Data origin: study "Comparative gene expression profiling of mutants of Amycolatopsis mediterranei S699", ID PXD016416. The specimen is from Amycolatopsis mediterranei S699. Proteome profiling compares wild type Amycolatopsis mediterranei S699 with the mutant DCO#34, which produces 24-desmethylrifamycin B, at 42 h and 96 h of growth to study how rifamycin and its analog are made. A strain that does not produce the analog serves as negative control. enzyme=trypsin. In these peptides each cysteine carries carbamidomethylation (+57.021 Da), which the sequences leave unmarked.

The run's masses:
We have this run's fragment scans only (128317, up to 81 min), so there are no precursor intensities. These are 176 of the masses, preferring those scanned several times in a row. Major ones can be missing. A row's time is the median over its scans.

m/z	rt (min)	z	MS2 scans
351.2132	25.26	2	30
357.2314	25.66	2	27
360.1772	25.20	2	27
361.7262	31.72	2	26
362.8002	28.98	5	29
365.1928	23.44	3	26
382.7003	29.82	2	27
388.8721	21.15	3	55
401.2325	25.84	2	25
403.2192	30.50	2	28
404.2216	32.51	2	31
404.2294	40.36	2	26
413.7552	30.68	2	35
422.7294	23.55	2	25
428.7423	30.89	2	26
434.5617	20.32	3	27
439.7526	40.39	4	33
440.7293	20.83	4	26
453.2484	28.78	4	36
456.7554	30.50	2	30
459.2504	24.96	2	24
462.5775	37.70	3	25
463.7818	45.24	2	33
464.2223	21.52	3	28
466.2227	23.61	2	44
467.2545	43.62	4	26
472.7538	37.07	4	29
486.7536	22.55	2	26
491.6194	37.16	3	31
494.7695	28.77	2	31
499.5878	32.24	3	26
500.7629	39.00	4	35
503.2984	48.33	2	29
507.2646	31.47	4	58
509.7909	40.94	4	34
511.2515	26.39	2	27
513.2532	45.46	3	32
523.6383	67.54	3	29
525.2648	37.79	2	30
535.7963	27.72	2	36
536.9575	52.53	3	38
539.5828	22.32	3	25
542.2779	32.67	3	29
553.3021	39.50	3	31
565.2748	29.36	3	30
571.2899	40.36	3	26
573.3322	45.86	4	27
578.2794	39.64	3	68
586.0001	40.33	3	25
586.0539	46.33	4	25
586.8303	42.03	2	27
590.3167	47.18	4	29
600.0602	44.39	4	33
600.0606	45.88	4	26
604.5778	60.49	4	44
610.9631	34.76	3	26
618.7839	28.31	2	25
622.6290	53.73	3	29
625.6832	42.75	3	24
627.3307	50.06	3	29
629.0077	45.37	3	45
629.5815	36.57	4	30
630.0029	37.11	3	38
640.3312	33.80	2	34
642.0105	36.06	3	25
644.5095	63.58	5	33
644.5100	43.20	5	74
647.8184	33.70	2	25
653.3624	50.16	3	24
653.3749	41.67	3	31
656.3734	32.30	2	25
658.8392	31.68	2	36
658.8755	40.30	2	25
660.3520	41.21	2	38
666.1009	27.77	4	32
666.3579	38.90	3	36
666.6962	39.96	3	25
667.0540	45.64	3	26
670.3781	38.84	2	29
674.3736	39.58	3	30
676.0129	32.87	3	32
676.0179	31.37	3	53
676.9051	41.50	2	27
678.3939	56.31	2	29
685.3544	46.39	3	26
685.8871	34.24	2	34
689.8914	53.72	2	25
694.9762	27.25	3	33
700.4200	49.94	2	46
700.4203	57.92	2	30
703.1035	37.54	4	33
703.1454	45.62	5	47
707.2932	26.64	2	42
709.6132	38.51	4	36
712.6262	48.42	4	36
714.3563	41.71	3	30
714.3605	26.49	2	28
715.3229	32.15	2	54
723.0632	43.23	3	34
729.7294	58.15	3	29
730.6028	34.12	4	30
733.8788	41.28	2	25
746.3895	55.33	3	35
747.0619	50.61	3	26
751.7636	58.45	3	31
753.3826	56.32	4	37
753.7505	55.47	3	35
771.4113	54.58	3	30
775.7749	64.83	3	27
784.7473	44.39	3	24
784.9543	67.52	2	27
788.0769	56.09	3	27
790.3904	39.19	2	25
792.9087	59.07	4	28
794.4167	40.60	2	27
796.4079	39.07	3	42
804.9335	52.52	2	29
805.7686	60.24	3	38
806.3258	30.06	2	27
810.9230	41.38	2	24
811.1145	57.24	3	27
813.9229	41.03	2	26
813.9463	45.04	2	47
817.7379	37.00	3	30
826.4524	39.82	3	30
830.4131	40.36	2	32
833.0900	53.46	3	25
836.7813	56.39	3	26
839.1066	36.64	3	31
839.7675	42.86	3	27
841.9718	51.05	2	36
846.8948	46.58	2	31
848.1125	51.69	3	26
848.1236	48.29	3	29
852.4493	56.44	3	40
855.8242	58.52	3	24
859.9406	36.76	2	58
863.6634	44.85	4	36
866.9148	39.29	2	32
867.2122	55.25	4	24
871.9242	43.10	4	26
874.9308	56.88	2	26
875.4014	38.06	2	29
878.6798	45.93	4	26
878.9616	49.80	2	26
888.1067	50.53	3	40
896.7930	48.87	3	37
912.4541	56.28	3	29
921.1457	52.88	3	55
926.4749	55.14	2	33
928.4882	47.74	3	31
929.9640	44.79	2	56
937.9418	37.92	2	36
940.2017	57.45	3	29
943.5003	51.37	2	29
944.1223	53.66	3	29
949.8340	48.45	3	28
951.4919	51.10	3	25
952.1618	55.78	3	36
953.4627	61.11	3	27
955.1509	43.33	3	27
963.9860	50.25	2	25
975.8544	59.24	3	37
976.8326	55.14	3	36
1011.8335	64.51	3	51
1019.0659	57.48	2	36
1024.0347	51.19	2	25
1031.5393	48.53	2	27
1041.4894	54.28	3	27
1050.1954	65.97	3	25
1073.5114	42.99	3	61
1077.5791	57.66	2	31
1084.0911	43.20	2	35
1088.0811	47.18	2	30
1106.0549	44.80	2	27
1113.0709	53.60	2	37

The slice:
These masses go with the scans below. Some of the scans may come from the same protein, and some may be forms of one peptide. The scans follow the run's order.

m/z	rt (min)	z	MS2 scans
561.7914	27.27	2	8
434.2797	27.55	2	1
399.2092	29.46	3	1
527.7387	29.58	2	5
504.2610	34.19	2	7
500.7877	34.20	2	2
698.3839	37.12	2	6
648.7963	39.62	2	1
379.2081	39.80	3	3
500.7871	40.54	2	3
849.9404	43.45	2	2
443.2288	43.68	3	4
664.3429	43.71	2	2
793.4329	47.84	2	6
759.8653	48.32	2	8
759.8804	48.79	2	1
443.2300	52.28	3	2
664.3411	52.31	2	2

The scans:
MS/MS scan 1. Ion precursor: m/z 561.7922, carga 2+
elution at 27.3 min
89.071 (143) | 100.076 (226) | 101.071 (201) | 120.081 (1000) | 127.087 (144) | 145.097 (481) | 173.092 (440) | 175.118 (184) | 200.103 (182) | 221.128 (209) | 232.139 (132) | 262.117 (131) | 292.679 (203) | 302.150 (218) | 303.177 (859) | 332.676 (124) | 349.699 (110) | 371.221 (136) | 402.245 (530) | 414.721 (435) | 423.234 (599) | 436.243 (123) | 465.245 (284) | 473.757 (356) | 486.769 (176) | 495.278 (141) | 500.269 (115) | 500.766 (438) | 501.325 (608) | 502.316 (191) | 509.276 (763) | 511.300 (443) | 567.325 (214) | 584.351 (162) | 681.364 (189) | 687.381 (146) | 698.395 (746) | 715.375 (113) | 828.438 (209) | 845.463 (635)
Candidates, best first: no peptide assigned

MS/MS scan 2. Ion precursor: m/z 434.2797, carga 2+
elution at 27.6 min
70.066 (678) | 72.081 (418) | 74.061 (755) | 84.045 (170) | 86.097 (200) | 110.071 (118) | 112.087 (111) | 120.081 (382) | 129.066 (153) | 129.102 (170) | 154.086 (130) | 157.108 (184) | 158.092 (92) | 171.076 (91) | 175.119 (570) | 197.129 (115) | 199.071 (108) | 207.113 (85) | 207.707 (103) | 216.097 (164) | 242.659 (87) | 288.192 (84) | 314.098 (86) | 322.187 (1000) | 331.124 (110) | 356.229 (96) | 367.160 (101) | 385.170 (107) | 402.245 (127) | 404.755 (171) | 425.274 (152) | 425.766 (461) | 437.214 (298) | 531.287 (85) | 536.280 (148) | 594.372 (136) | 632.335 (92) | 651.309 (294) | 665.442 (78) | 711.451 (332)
Candidates, best first:
#1 RPLAGVVR (90%)
From: allantoinase (RAM_09790, A0A9R0NTR1)
Matched peaks:
mz,ion
70.07,imm P
72.08,imm V
86.10,imm L/I
112.09,imm R-17
157.11,y1-18
158.09,y1-17
175.12,y1
356.23,y7^2
425.27,precursor-18^2
425.77,precursor-17^2
594.37,b6
711.45,y7
Likely co-fragmented peptide: TNDVDFR, 2+, precursor 433.70. Ions: b2 216.10, y2 322.19, b3 331.12, y3 437.21, y4 536.28, y5 651.31

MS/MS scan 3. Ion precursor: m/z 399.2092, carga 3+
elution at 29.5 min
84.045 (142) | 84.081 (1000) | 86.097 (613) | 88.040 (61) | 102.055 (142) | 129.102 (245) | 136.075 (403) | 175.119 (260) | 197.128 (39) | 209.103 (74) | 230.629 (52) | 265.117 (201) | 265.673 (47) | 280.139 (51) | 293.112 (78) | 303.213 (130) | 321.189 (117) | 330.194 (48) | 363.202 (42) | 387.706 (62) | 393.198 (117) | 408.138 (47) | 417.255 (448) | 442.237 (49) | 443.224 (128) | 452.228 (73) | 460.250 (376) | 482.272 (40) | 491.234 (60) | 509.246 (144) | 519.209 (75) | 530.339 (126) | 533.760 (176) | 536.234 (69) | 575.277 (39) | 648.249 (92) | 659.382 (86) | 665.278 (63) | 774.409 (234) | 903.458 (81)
Candidates, best first: unknown

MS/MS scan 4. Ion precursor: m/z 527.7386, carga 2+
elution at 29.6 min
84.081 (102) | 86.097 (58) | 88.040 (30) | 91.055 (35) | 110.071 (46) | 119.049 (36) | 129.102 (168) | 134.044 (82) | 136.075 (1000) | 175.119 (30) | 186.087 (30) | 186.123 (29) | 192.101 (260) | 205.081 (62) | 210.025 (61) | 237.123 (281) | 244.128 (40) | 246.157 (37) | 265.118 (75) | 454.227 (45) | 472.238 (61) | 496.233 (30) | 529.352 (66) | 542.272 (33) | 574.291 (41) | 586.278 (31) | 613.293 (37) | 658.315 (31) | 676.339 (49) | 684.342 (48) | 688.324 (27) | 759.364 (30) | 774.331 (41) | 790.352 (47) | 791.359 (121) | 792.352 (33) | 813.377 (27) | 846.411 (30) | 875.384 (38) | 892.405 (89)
Candidates, best first: no peptide assigned

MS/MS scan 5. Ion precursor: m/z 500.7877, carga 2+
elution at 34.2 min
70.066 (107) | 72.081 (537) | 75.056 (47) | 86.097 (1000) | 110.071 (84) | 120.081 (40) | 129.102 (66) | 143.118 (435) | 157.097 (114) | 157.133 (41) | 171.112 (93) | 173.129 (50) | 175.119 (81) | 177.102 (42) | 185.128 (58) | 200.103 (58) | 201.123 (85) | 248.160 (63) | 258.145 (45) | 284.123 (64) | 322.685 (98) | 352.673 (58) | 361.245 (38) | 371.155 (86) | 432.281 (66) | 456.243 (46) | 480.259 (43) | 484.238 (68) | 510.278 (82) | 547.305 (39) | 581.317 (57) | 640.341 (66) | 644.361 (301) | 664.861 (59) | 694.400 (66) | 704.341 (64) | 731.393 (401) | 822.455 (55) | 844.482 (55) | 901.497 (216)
Candidates, best first:
#1 VGISPDAITK (99%)
From: thioredoxin-dependent peroxiredoxin (RAM_14605, A0A9R0U843)
Matched peaks:
mz,ion
70.07,imm P
72.08,imm V
86.10,imm L/I
129.10,a2
143.12,GI-28 internal
157.10,b2
157.13,AI-28 internal
171.11,GI internal
173.13,IS-28 internal
185.13,AI internal
201.12,IS internal
248.16,y2
258.15,GIS internal
284.12,PDA internal
322.69,y6^2
361.25,y3
371.16,SPDA internal
432.28,y4
547.31,y5
644.36,y6
731.39,y7
844.48,y8
901.50,y9

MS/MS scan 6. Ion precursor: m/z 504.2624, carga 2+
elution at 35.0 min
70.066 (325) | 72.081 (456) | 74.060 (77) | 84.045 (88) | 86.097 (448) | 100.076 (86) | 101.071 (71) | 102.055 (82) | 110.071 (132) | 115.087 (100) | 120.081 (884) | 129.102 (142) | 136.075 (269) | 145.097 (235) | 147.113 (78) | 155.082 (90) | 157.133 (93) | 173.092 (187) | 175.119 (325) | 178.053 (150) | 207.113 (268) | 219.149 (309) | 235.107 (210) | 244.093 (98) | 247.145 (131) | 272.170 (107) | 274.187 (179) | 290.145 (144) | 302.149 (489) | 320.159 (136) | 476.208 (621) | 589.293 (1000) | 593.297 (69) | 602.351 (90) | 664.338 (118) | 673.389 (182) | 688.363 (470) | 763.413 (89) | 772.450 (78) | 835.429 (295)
Candidates, best first:
#1 ATFVIGEDR (99%)
From: thioredoxin-dependent peroxiredoxin (RAM_14605, A0A9R0U843)
Matched peaks:
mz,ion
72.08,imm V
74.06,imm T
84.05,imm E-18
86.10,imm L/I
102.06,imm E
120.08,imm F
145.10,a2
155.08,b2-18
173.09,b2
175.12,y1
219.15,FV-28 internal
247.15,FV internal
290.15,y2
302.15,b3-18
320.16,b3
476.21,y4
589.29,y5
688.36,y6
835.43,y7

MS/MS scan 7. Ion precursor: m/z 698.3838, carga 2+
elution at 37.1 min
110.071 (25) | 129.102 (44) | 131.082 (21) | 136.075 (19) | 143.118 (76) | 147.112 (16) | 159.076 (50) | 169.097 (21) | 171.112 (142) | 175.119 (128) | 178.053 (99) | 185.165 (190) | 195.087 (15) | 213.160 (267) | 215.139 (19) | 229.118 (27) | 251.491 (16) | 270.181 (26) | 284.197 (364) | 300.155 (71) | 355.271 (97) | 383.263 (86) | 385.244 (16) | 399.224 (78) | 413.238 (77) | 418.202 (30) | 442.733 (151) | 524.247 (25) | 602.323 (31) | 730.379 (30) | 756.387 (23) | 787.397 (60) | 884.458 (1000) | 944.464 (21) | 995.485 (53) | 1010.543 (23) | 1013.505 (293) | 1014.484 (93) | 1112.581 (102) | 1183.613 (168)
Candidates, best first:
#1 IVAVEPGGAALAGDR (99%)
From: allantoinase (RAM_09790, A0A9R0NTR1)
Matched peaks:
mz,ion
143.12,VA-28 internal
171.11,VA internal
175.12,y1
185.17,a2
213.16,b2
229.12,VE internal
270.18,VAV internal
284.20,b3
300.16,AVE internal
355.27,a4
383.26,b4
399.22,VAVE internal
418.20,y4
442.73,y10^2
602.32,y6
730.38,y8
787.40,y9
884.46,y10
995.49,y11-18
1013.51,y11
1112.58,y12
1183.61,y13

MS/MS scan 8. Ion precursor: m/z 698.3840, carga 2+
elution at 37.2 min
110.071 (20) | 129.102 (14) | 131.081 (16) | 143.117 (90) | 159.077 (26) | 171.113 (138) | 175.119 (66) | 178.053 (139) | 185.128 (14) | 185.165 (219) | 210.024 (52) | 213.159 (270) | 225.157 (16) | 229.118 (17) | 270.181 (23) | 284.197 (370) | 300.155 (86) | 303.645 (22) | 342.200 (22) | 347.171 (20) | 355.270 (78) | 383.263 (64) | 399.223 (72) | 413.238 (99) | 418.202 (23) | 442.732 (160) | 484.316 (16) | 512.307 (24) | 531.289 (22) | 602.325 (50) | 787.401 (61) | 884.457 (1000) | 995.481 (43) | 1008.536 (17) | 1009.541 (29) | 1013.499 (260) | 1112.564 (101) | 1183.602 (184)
The same precursor as scan 7 and at about the same time. Recurring here: scan 7's y4, y6, y9, y10, y10^2, y11, y12 and y13.
Candidates, best first:
#1 IVAVEPGGAALAGDR (99%)
From: allantoinase (RAM_09790, A0A9R0NTR1)
Matched peaks:
mz,ion
143.12,VA-28 internal
171.11,VA internal
175.12,y1
185.13,AL internal
185.17,a2
213.16,b2
229.12,VE internal
270.18,VAV internal
284.20,b3
300.16,AVE internal
355.27,a4
383.26,b4
399.22,VAVE internal
418.20,y4
442.73,y10^2
484.32,a5
512.31,b5
531.29,y5
602.33,y6
787.40,y9
884.46,y10
995.48,y11-18
1013.50,y11
1112.56,y12
1183.60,y13

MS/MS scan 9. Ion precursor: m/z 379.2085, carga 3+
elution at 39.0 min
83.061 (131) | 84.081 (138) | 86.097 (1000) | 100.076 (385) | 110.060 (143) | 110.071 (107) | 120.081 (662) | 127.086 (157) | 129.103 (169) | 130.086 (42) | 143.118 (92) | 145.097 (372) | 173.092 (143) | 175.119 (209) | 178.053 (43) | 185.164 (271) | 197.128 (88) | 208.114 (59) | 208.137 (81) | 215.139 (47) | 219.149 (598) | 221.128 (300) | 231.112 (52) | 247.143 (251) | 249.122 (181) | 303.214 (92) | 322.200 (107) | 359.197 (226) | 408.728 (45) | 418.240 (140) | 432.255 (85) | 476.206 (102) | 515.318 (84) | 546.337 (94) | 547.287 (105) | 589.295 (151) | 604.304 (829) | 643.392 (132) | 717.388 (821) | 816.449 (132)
Against scan 6, this peptide measures about 128.09 Da heavier. The peaks in common include scan 6's b2. Moved by the same mass: that scan's y1 to 303.21 (y2 here), y2 to 418.24 (y3 here), y4 to 604.30 (y5 here), y5 to 717.39 (y6 here), y6 to 816.45 (y7 here).
Candidates, best first:
#1 ATFVIGEDRK (99%)
From: thioredoxin-dependent peroxiredoxin (RAM_14605, A0A9R0U843)
Matched peaks:
mz,ion
84.08,imm K-17
86.10,imm L/I
120.08,imm F
129.10,y1-18
130.09,y1-17
145.10,a2
173.09,b2
219.15,FV-28 internal
221.13,TF-28 internal
231.11,TF-18 internal
247.14,FV internal
249.12,TF internal
303.21,y2
359.20,y6^2
408.73,y7^2
418.24,y3
547.29,y4
604.30,y5
717.39,y6
816.45,y7

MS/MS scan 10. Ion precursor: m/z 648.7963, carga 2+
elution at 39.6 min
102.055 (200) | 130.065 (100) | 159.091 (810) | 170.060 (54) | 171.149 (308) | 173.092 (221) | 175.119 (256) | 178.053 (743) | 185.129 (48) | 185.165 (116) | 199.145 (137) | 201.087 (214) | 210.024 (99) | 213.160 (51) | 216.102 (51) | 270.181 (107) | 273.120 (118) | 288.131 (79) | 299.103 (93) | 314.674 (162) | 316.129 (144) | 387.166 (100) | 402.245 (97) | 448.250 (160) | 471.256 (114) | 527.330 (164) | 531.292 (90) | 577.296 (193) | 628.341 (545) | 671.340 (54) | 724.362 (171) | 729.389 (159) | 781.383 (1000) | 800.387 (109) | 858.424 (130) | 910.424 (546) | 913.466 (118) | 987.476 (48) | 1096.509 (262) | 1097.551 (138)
Candidates, best first:
#1 AEWEGFETATR (99%)
From: allantoinase (RAM_09790, A0A9R0NTR1)
Matched peaks:
mz,ion
102.06,imm E
159.09,imm W
173.09,a2
175.12,y1
201.09,b2
316.13,EW internal
387.17,b3
448.25,y4
577.30,y5
724.36,y6
781.38,y7
910.42,y8
1096.51,y9
Likely co-fragmented peptide: VVSNAIVDSAEETPEGAVR, 3+, precursor 648.33. Ions: b2 199.15, y4 402.25, b5 471.26, y5 531.29, y6 628.34, y7 729.39, y9 987.48

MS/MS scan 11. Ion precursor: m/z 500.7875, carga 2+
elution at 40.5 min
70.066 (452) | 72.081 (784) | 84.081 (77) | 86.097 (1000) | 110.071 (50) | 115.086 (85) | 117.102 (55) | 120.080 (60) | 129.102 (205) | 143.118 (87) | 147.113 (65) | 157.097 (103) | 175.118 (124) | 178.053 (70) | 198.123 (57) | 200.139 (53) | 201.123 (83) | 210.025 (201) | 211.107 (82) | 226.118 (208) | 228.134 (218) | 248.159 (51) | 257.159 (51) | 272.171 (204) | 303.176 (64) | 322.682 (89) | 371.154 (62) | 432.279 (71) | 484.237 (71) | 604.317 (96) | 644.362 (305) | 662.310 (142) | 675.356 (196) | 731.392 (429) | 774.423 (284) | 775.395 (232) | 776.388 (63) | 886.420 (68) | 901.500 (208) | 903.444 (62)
The same precursor as scan 5, but 6 min later. Shared peaks include scan 5's b2, y2, y4, y6, y6^2, y7 and y9.
Candidates, best first:
#1 VGISPDAITK (99%)
From: thioredoxin-dependent peroxiredoxin (RAM_14605, A0A9R0U843)
Matched peaks:
mz,ion
70.07,imm P
72.08,imm V
84.08,imm K-17
86.10,imm L/I
129.10,a2
147.11,y1
157.10,b2
201.12,IS internal
248.16,y2
322.68,y6^2
371.15,SPDA internal
432.28,y4
644.36,y6
731.39,y7
901.50,y9

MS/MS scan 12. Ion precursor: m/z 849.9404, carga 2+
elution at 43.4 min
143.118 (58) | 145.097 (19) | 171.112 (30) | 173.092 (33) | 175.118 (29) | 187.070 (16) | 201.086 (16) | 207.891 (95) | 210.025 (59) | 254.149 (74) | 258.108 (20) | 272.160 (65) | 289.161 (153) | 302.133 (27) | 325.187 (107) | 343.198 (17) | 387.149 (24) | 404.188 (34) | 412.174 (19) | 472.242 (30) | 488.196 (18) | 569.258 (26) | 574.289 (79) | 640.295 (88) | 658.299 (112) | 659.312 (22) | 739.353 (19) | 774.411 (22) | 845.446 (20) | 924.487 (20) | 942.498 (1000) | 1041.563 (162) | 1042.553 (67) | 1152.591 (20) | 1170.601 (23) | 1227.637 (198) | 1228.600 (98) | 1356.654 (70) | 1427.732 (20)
Candidates, best first:
#1 AVTAEGEVPATVGIDGGR (99%)
From: allantoinase (RAM_09790, A0A9R0NTR1)
Matched peaks:
mz,ion
143.12,a2
145.10,TA-28 internal
171.11,b2
173.09,TA internal
175.12,y1
187.07,EG internal
201.09,AE internal
254.15,b3-18
258.11,AEG internal
272.16,b3
289.16,y3
302.13,TAE internal
325.19,b4-18
343.20,b4
387.15,AEGE internal
404.19,y4
472.24,b5
574.29,y6
640.30,b7-18
658.30,b7
739.35,b8-18
774.41,y8
845.45,y9
924.49,y10-18
942.50,y10
1041.56,y11
1152.59,y12-18
1170.60,y12
1227.64,y13
1356.65,y14
1427.73,y15

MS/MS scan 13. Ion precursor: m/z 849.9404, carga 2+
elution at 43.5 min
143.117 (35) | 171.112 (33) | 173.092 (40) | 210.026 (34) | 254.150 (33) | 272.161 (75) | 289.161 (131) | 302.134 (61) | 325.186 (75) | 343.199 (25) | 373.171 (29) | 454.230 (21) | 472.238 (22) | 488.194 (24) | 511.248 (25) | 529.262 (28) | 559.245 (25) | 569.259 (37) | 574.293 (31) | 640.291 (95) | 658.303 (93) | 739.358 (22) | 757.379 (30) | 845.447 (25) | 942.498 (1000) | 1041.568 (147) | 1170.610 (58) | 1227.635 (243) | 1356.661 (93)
The same precursor as scan 12 and at about the same time. Recurring here: scan 12's y3, y6, y9, y10, y11, y12, y13 and y14.
Candidates, best first:
#1 AVTAEGEVPATVGIDGGR (99%)
From: allantoinase (RAM_09790, A0A9R0NTR1)
Matched peaks:
mz,ion
143.12,a2
171.11,b2
173.09,TA internal
254.15,b3-18
272.16,b3
289.16,y3
302.13,TAE internal
325.19,b4-18
343.20,b4
454.23,b5-18
472.24,b5
511.25,b6-18
529.26,b6
574.29,y6
640.29,b7-18
658.30,b7
739.36,b8-18
757.38,b8
845.45,y9
942.50,y10
1041.57,y11
1170.61,y12
1227.64,y13
1356.66,y14

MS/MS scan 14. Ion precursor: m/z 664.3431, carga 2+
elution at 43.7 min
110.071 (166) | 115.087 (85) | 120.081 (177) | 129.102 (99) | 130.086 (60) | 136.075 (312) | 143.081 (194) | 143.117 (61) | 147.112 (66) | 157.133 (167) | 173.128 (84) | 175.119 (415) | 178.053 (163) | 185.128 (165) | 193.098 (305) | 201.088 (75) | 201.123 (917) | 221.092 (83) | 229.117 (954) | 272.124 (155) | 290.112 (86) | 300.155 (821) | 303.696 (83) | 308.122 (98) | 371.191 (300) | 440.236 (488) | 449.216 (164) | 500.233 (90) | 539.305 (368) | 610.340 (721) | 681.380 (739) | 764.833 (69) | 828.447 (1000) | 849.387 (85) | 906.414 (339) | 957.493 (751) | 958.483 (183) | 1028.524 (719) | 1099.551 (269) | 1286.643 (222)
Candidates, best first:
#1 DLAAEFAAVGAHR (99%)
From: thioredoxin-dependent peroxiredoxin (RAM_14605, A0A9R0U843)
Matched peaks:
mz,ion
110.07,imm H
115.09,AA-28 internal
120.08,imm F
143.08,AA internal
157.13,LA-28 internal
175.12,y1
185.13,LA internal
201.09,AE internal
201.12,a2
229.12,b2
272.12,AAE internal
300.16,b3
371.19,b4
440.24,y4
500.23,b5
539.31,y5
610.34,y6
681.38,y7
828.45,y8
957.49,y9
1028.52,y10
1099.55,y11

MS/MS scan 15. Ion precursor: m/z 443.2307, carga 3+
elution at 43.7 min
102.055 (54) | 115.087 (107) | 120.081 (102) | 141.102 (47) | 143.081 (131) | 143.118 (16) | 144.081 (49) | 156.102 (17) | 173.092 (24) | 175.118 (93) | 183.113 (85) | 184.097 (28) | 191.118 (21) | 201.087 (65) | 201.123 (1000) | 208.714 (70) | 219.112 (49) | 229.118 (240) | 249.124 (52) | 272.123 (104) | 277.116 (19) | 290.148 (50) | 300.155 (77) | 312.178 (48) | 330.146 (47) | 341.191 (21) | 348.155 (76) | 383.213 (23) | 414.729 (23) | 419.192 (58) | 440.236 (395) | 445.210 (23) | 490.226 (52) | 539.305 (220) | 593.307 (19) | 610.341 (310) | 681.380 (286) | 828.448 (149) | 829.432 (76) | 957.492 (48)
Same neutral mass as scan 14, at another charge and at about the same time. The peaks in common include scan 14's b3, y1, y4, y5, y6, y7, y8 and y9.
Candidates, best first:
#1 DLAAEFAAVGAHR (99%)
From: thioredoxin-dependent peroxiredoxin (RAM_14605, A0A9R0U843)
Matched peaks:
mz,ion
102.06,imm E
115.09,AA-28 internal
120.08,imm F
143.08,AA internal
173.09,AE-28 internal
175.12,y1
191.12,FA-28 internal
201.09,AE internal
201.12,a2
219.11,FA internal
229.12,b2
249.12,EF-28 internal
272.12,AAE internal
277.12,EF internal
290.15,FAA internal
300.16,b3
312.18,y2
330.15,AEF-18 internal
341.19,y7^2
348.16,AEF internal
383.21,y3
414.73,y8^2
419.19,AAEF internal
440.24,y4
539.31,y5
610.34,y6
681.38,y7
828.45,y8
957.49,y9

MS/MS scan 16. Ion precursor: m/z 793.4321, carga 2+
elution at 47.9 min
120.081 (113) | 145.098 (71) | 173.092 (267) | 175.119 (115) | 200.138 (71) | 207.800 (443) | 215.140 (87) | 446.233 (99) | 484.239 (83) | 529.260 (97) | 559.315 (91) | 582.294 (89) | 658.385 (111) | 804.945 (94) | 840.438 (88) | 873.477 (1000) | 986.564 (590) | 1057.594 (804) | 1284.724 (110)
Candidates, best first:
#1 TAENLAISQVIEAAR (99%)
From: allantoinase (RAM_09790, A0A9R0NTR1)
Matched peaks:
mz,ion
145.10,a2
173.09,b2
175.12,y1
446.23,y4
529.26,b5
559.32,y5
582.29,b6-18
658.39,y6
873.48,y8
986.56,y9
1057.59,y10
1284.72,y12

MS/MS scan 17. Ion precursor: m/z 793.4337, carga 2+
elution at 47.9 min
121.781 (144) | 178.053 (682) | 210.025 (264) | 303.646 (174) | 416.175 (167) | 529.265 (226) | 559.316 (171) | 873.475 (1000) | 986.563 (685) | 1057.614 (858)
The same precursor as scan 16 and at about the same time. The peaks in common include that scan's b5, y5, y8, y9 and y10.
Candidates, best first:
#1 TAENLAISQVIEAAR (90%)
From: allantoinase (RAM_09790, A0A9R0NTR1)
Matched peaks:
mz,ion
416.18,b4
529.27,b5
559.32,y5
873.48,y8
986.56,y9
1057.61,y10

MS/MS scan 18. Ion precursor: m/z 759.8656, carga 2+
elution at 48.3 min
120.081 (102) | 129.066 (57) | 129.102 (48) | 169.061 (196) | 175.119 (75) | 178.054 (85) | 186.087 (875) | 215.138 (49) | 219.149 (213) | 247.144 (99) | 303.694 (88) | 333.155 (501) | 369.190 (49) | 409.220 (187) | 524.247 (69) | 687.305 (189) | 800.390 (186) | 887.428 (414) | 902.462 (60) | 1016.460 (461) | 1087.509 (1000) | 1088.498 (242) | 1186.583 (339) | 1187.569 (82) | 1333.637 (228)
Candidates, best first:
#1 GQFVAESIYDFSR (99%)
From: ATP synthase subunit a (atpB, A0A9R0P5B4)
Matched peaks:
mz,ion
120.08,imm F
169.06,b2-17
175.12,y1
186.09,b2
219.15,FV-28 internal
247.14,FV internal
333.16,b3
409.22,y3
524.25,y4
687.31,y5
800.39,y6
887.43,y7
1016.46,y8
1087.51,y9
1186.58,y10
1333.64,y11

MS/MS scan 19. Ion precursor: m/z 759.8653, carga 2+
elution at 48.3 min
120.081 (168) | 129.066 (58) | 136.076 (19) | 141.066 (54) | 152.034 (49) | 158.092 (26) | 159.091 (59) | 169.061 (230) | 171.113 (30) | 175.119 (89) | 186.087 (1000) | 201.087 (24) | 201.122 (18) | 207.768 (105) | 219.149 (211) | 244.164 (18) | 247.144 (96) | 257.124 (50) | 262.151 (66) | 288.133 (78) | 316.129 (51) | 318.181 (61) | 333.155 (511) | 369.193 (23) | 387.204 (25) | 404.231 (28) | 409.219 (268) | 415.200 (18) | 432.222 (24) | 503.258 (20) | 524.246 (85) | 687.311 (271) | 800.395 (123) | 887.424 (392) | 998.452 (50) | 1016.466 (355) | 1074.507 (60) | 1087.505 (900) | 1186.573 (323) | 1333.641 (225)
Same precursor as scan 18 and at about the same time. The peaks in common include that scan's y4, y5, y6, y7, y8, y9, y10 and y11.
Candidates, best first:
#1 GQFVAESIYDFSR (99%)
From: ATP synthase subunit a (atpB, A0A9R0P5B4)
Matched peaks:
mz,ion
120.08,imm F
136.08,imm Y
158.09,a2
169.06,b2-17
171.11,VA internal
175.12,y1
186.09,b2
201.09,AE internal
201.12,SI internal
219.15,FV-28 internal
247.14,FV internal
262.15,y2
316.13,b3-17
318.18,FVA internal
333.16,b3
404.23,a4
409.22,y3
415.20,b4-17
432.22,b4
503.26,b5
524.25,y4
687.31,y5
800.40,y6
887.42,y7
998.45,y8-18
1016.47,y8
1087.51,y9
1186.57,y10
1333.64,y11

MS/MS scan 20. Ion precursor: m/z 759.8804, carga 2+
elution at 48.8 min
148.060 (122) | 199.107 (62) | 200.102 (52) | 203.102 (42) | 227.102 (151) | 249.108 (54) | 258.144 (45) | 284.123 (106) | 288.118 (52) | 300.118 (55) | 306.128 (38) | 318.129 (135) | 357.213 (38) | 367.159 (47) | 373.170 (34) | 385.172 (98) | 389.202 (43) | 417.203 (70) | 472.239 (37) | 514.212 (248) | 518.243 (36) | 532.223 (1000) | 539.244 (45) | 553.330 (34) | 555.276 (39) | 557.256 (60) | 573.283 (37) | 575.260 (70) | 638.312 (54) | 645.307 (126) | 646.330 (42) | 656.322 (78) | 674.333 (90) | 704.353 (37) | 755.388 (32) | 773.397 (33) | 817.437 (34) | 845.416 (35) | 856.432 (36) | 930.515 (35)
Candidates, best first: no confident match

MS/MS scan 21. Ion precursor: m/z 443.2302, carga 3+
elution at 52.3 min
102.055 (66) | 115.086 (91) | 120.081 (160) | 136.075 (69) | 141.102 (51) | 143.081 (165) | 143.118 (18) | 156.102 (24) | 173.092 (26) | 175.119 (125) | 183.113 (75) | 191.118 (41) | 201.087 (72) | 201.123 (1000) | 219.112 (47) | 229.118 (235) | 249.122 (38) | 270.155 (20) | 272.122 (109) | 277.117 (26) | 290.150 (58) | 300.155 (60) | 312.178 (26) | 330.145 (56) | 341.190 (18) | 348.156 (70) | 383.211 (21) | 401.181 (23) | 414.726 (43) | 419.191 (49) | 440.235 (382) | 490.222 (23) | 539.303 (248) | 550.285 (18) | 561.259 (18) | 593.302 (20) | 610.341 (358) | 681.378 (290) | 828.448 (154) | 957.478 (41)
The same precursor as scan 15, but 9 min later. Shared peaks include scan 15's y4, y5, y6, y7, y7^2, y8, y8^2 and y9.
Candidates, best first:
#1 DLAAEFAAVGAHR (99%)
From: thioredoxin-dependent peroxiredoxin (RAM_14605, A0A9R0U843)
Matched peaks:
mz,ion
102.06,imm E
115.09,AA-28 internal
120.08,imm F
143.08,AA internal
173.09,AE-28 internal
175.12,y1
191.12,FA-28 internal
201.09,AE internal
201.12,a2
219.11,FA internal
229.12,b2
249.12,EF-28 internal
270.16,y5^2
272.12,AAE internal
277.12,EF internal
290.15,FAA internal
300.16,b3
312.18,y2
330.15,AEF-18 internal
341.19,y7^2
348.16,AEF internal
383.21,y3
414.73,y8^2
419.19,AAEF internal
440.24,y4
539.30,y5
550.29,y11^2
610.34,y6
681.38,y7
828.45,y8
957.48,y9

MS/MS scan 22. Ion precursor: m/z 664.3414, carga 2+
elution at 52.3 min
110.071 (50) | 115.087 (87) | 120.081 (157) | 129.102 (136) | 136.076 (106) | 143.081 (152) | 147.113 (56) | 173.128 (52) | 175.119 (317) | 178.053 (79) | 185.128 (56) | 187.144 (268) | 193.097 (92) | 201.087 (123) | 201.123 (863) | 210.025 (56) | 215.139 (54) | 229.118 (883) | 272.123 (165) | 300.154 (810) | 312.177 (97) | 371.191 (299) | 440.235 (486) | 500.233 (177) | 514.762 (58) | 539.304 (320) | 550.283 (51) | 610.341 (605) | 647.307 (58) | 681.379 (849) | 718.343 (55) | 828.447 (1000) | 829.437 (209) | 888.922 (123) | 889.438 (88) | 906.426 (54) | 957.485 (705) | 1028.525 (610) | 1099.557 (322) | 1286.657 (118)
The same neutral mass as scan 21, at another charge and at about the same time. The peaks in common include scan 21's y2, y4, y5, y6, y7, y8, y9 and y11^2.
Candidates, best first:
#1 DLAAEFAAVGAHR (99%)
From: thioredoxin-dependent peroxiredoxin (RAM_14605, A0A9R0U843)
Matched peaks:
mz,ion
110.07,imm H
115.09,AA-28 internal
120.08,imm F
143.08,AA internal
175.12,y1
185.13,LA internal
201.09,AE internal
201.12,a2
229.12,b2
272.12,AAE internal
300.15,b3
312.18,y2
371.19,b4
440.24,y4
500.23,b5
514.76,y10^2
539.30,y5
550.28,y11^2
610.34,y6
647.31,b6
681.38,y7
718.34,b7
828.45,y8
957.49,y9
1028.53,y10
1099.56,y11

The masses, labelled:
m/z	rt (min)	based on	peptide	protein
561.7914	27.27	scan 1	unlabelled	-
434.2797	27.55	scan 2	RPLAGVVR	allantoinase (A0A9R0NTR1)
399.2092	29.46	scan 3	unlabelled	-
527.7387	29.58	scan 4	unlabelled	-
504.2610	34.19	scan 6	ATFVIGEDR	thioredoxin-dependent peroxiredoxin (A0A9R0U843)
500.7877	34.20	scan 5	VGISPDAITK	thioredoxin-dependent peroxiredoxin (A0A9R0U843)
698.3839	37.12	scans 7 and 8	IVAVEPGGAALAGDR	allantoinase (A0A9R0NTR1)
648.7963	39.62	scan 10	AEWEGFETATR	allantoinase (A0A9R0NTR1)
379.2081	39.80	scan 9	ATFVIGEDRK	thioredoxin-dependent peroxiredoxin (A0A9R0U843)
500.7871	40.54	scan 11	VGISPDAITK	thioredoxin-dependent peroxiredoxin (A0A9R0U843)
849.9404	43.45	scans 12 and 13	AVTAEGEVPATVGIDGGR	allantoinase (A0A9R0NTR1)
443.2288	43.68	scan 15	DLAAEFAAVGAHR	thioredoxin-dependent peroxiredoxin (A0A9R0U843)
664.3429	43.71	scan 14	DLAAEFAAVGAHR	thioredoxin-dependent peroxiredoxin (A0A9R0U843)
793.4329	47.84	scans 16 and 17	TAENLAISQVIEAAR	allantoinase (A0A9R0NTR1)
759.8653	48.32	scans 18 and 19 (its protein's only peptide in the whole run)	GQFVAESIYDFSR	atpB (rests on one peptide)
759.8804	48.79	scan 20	unlabelled	-
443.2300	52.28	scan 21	DLAAEFAAVGAHR	thioredoxin-dependent peroxiredoxin (A0A9R0U843)
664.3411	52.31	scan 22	DLAAEFAAVGAHR	thioredoxin-dependent peroxiredoxin (A0A9R0U843)

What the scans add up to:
- Scans 2, 7, 8, 10, 12, 13, 16 and 17: 5 peptides of allantoinase (RAM_09790, A0A9R0NTR1). These scans cover residues 7-39, 66-76, 208-222 and 408-415 of its 439 residues.
- Scans 5, 6, 9, 11, 14, 15, 21 and 22: 4 peptides of thioredoxin-dependent peroxiredoxin (RAM_14605, A0A9R0U843). These scans cover residues 53-75 and 115-124 of its 153 residues.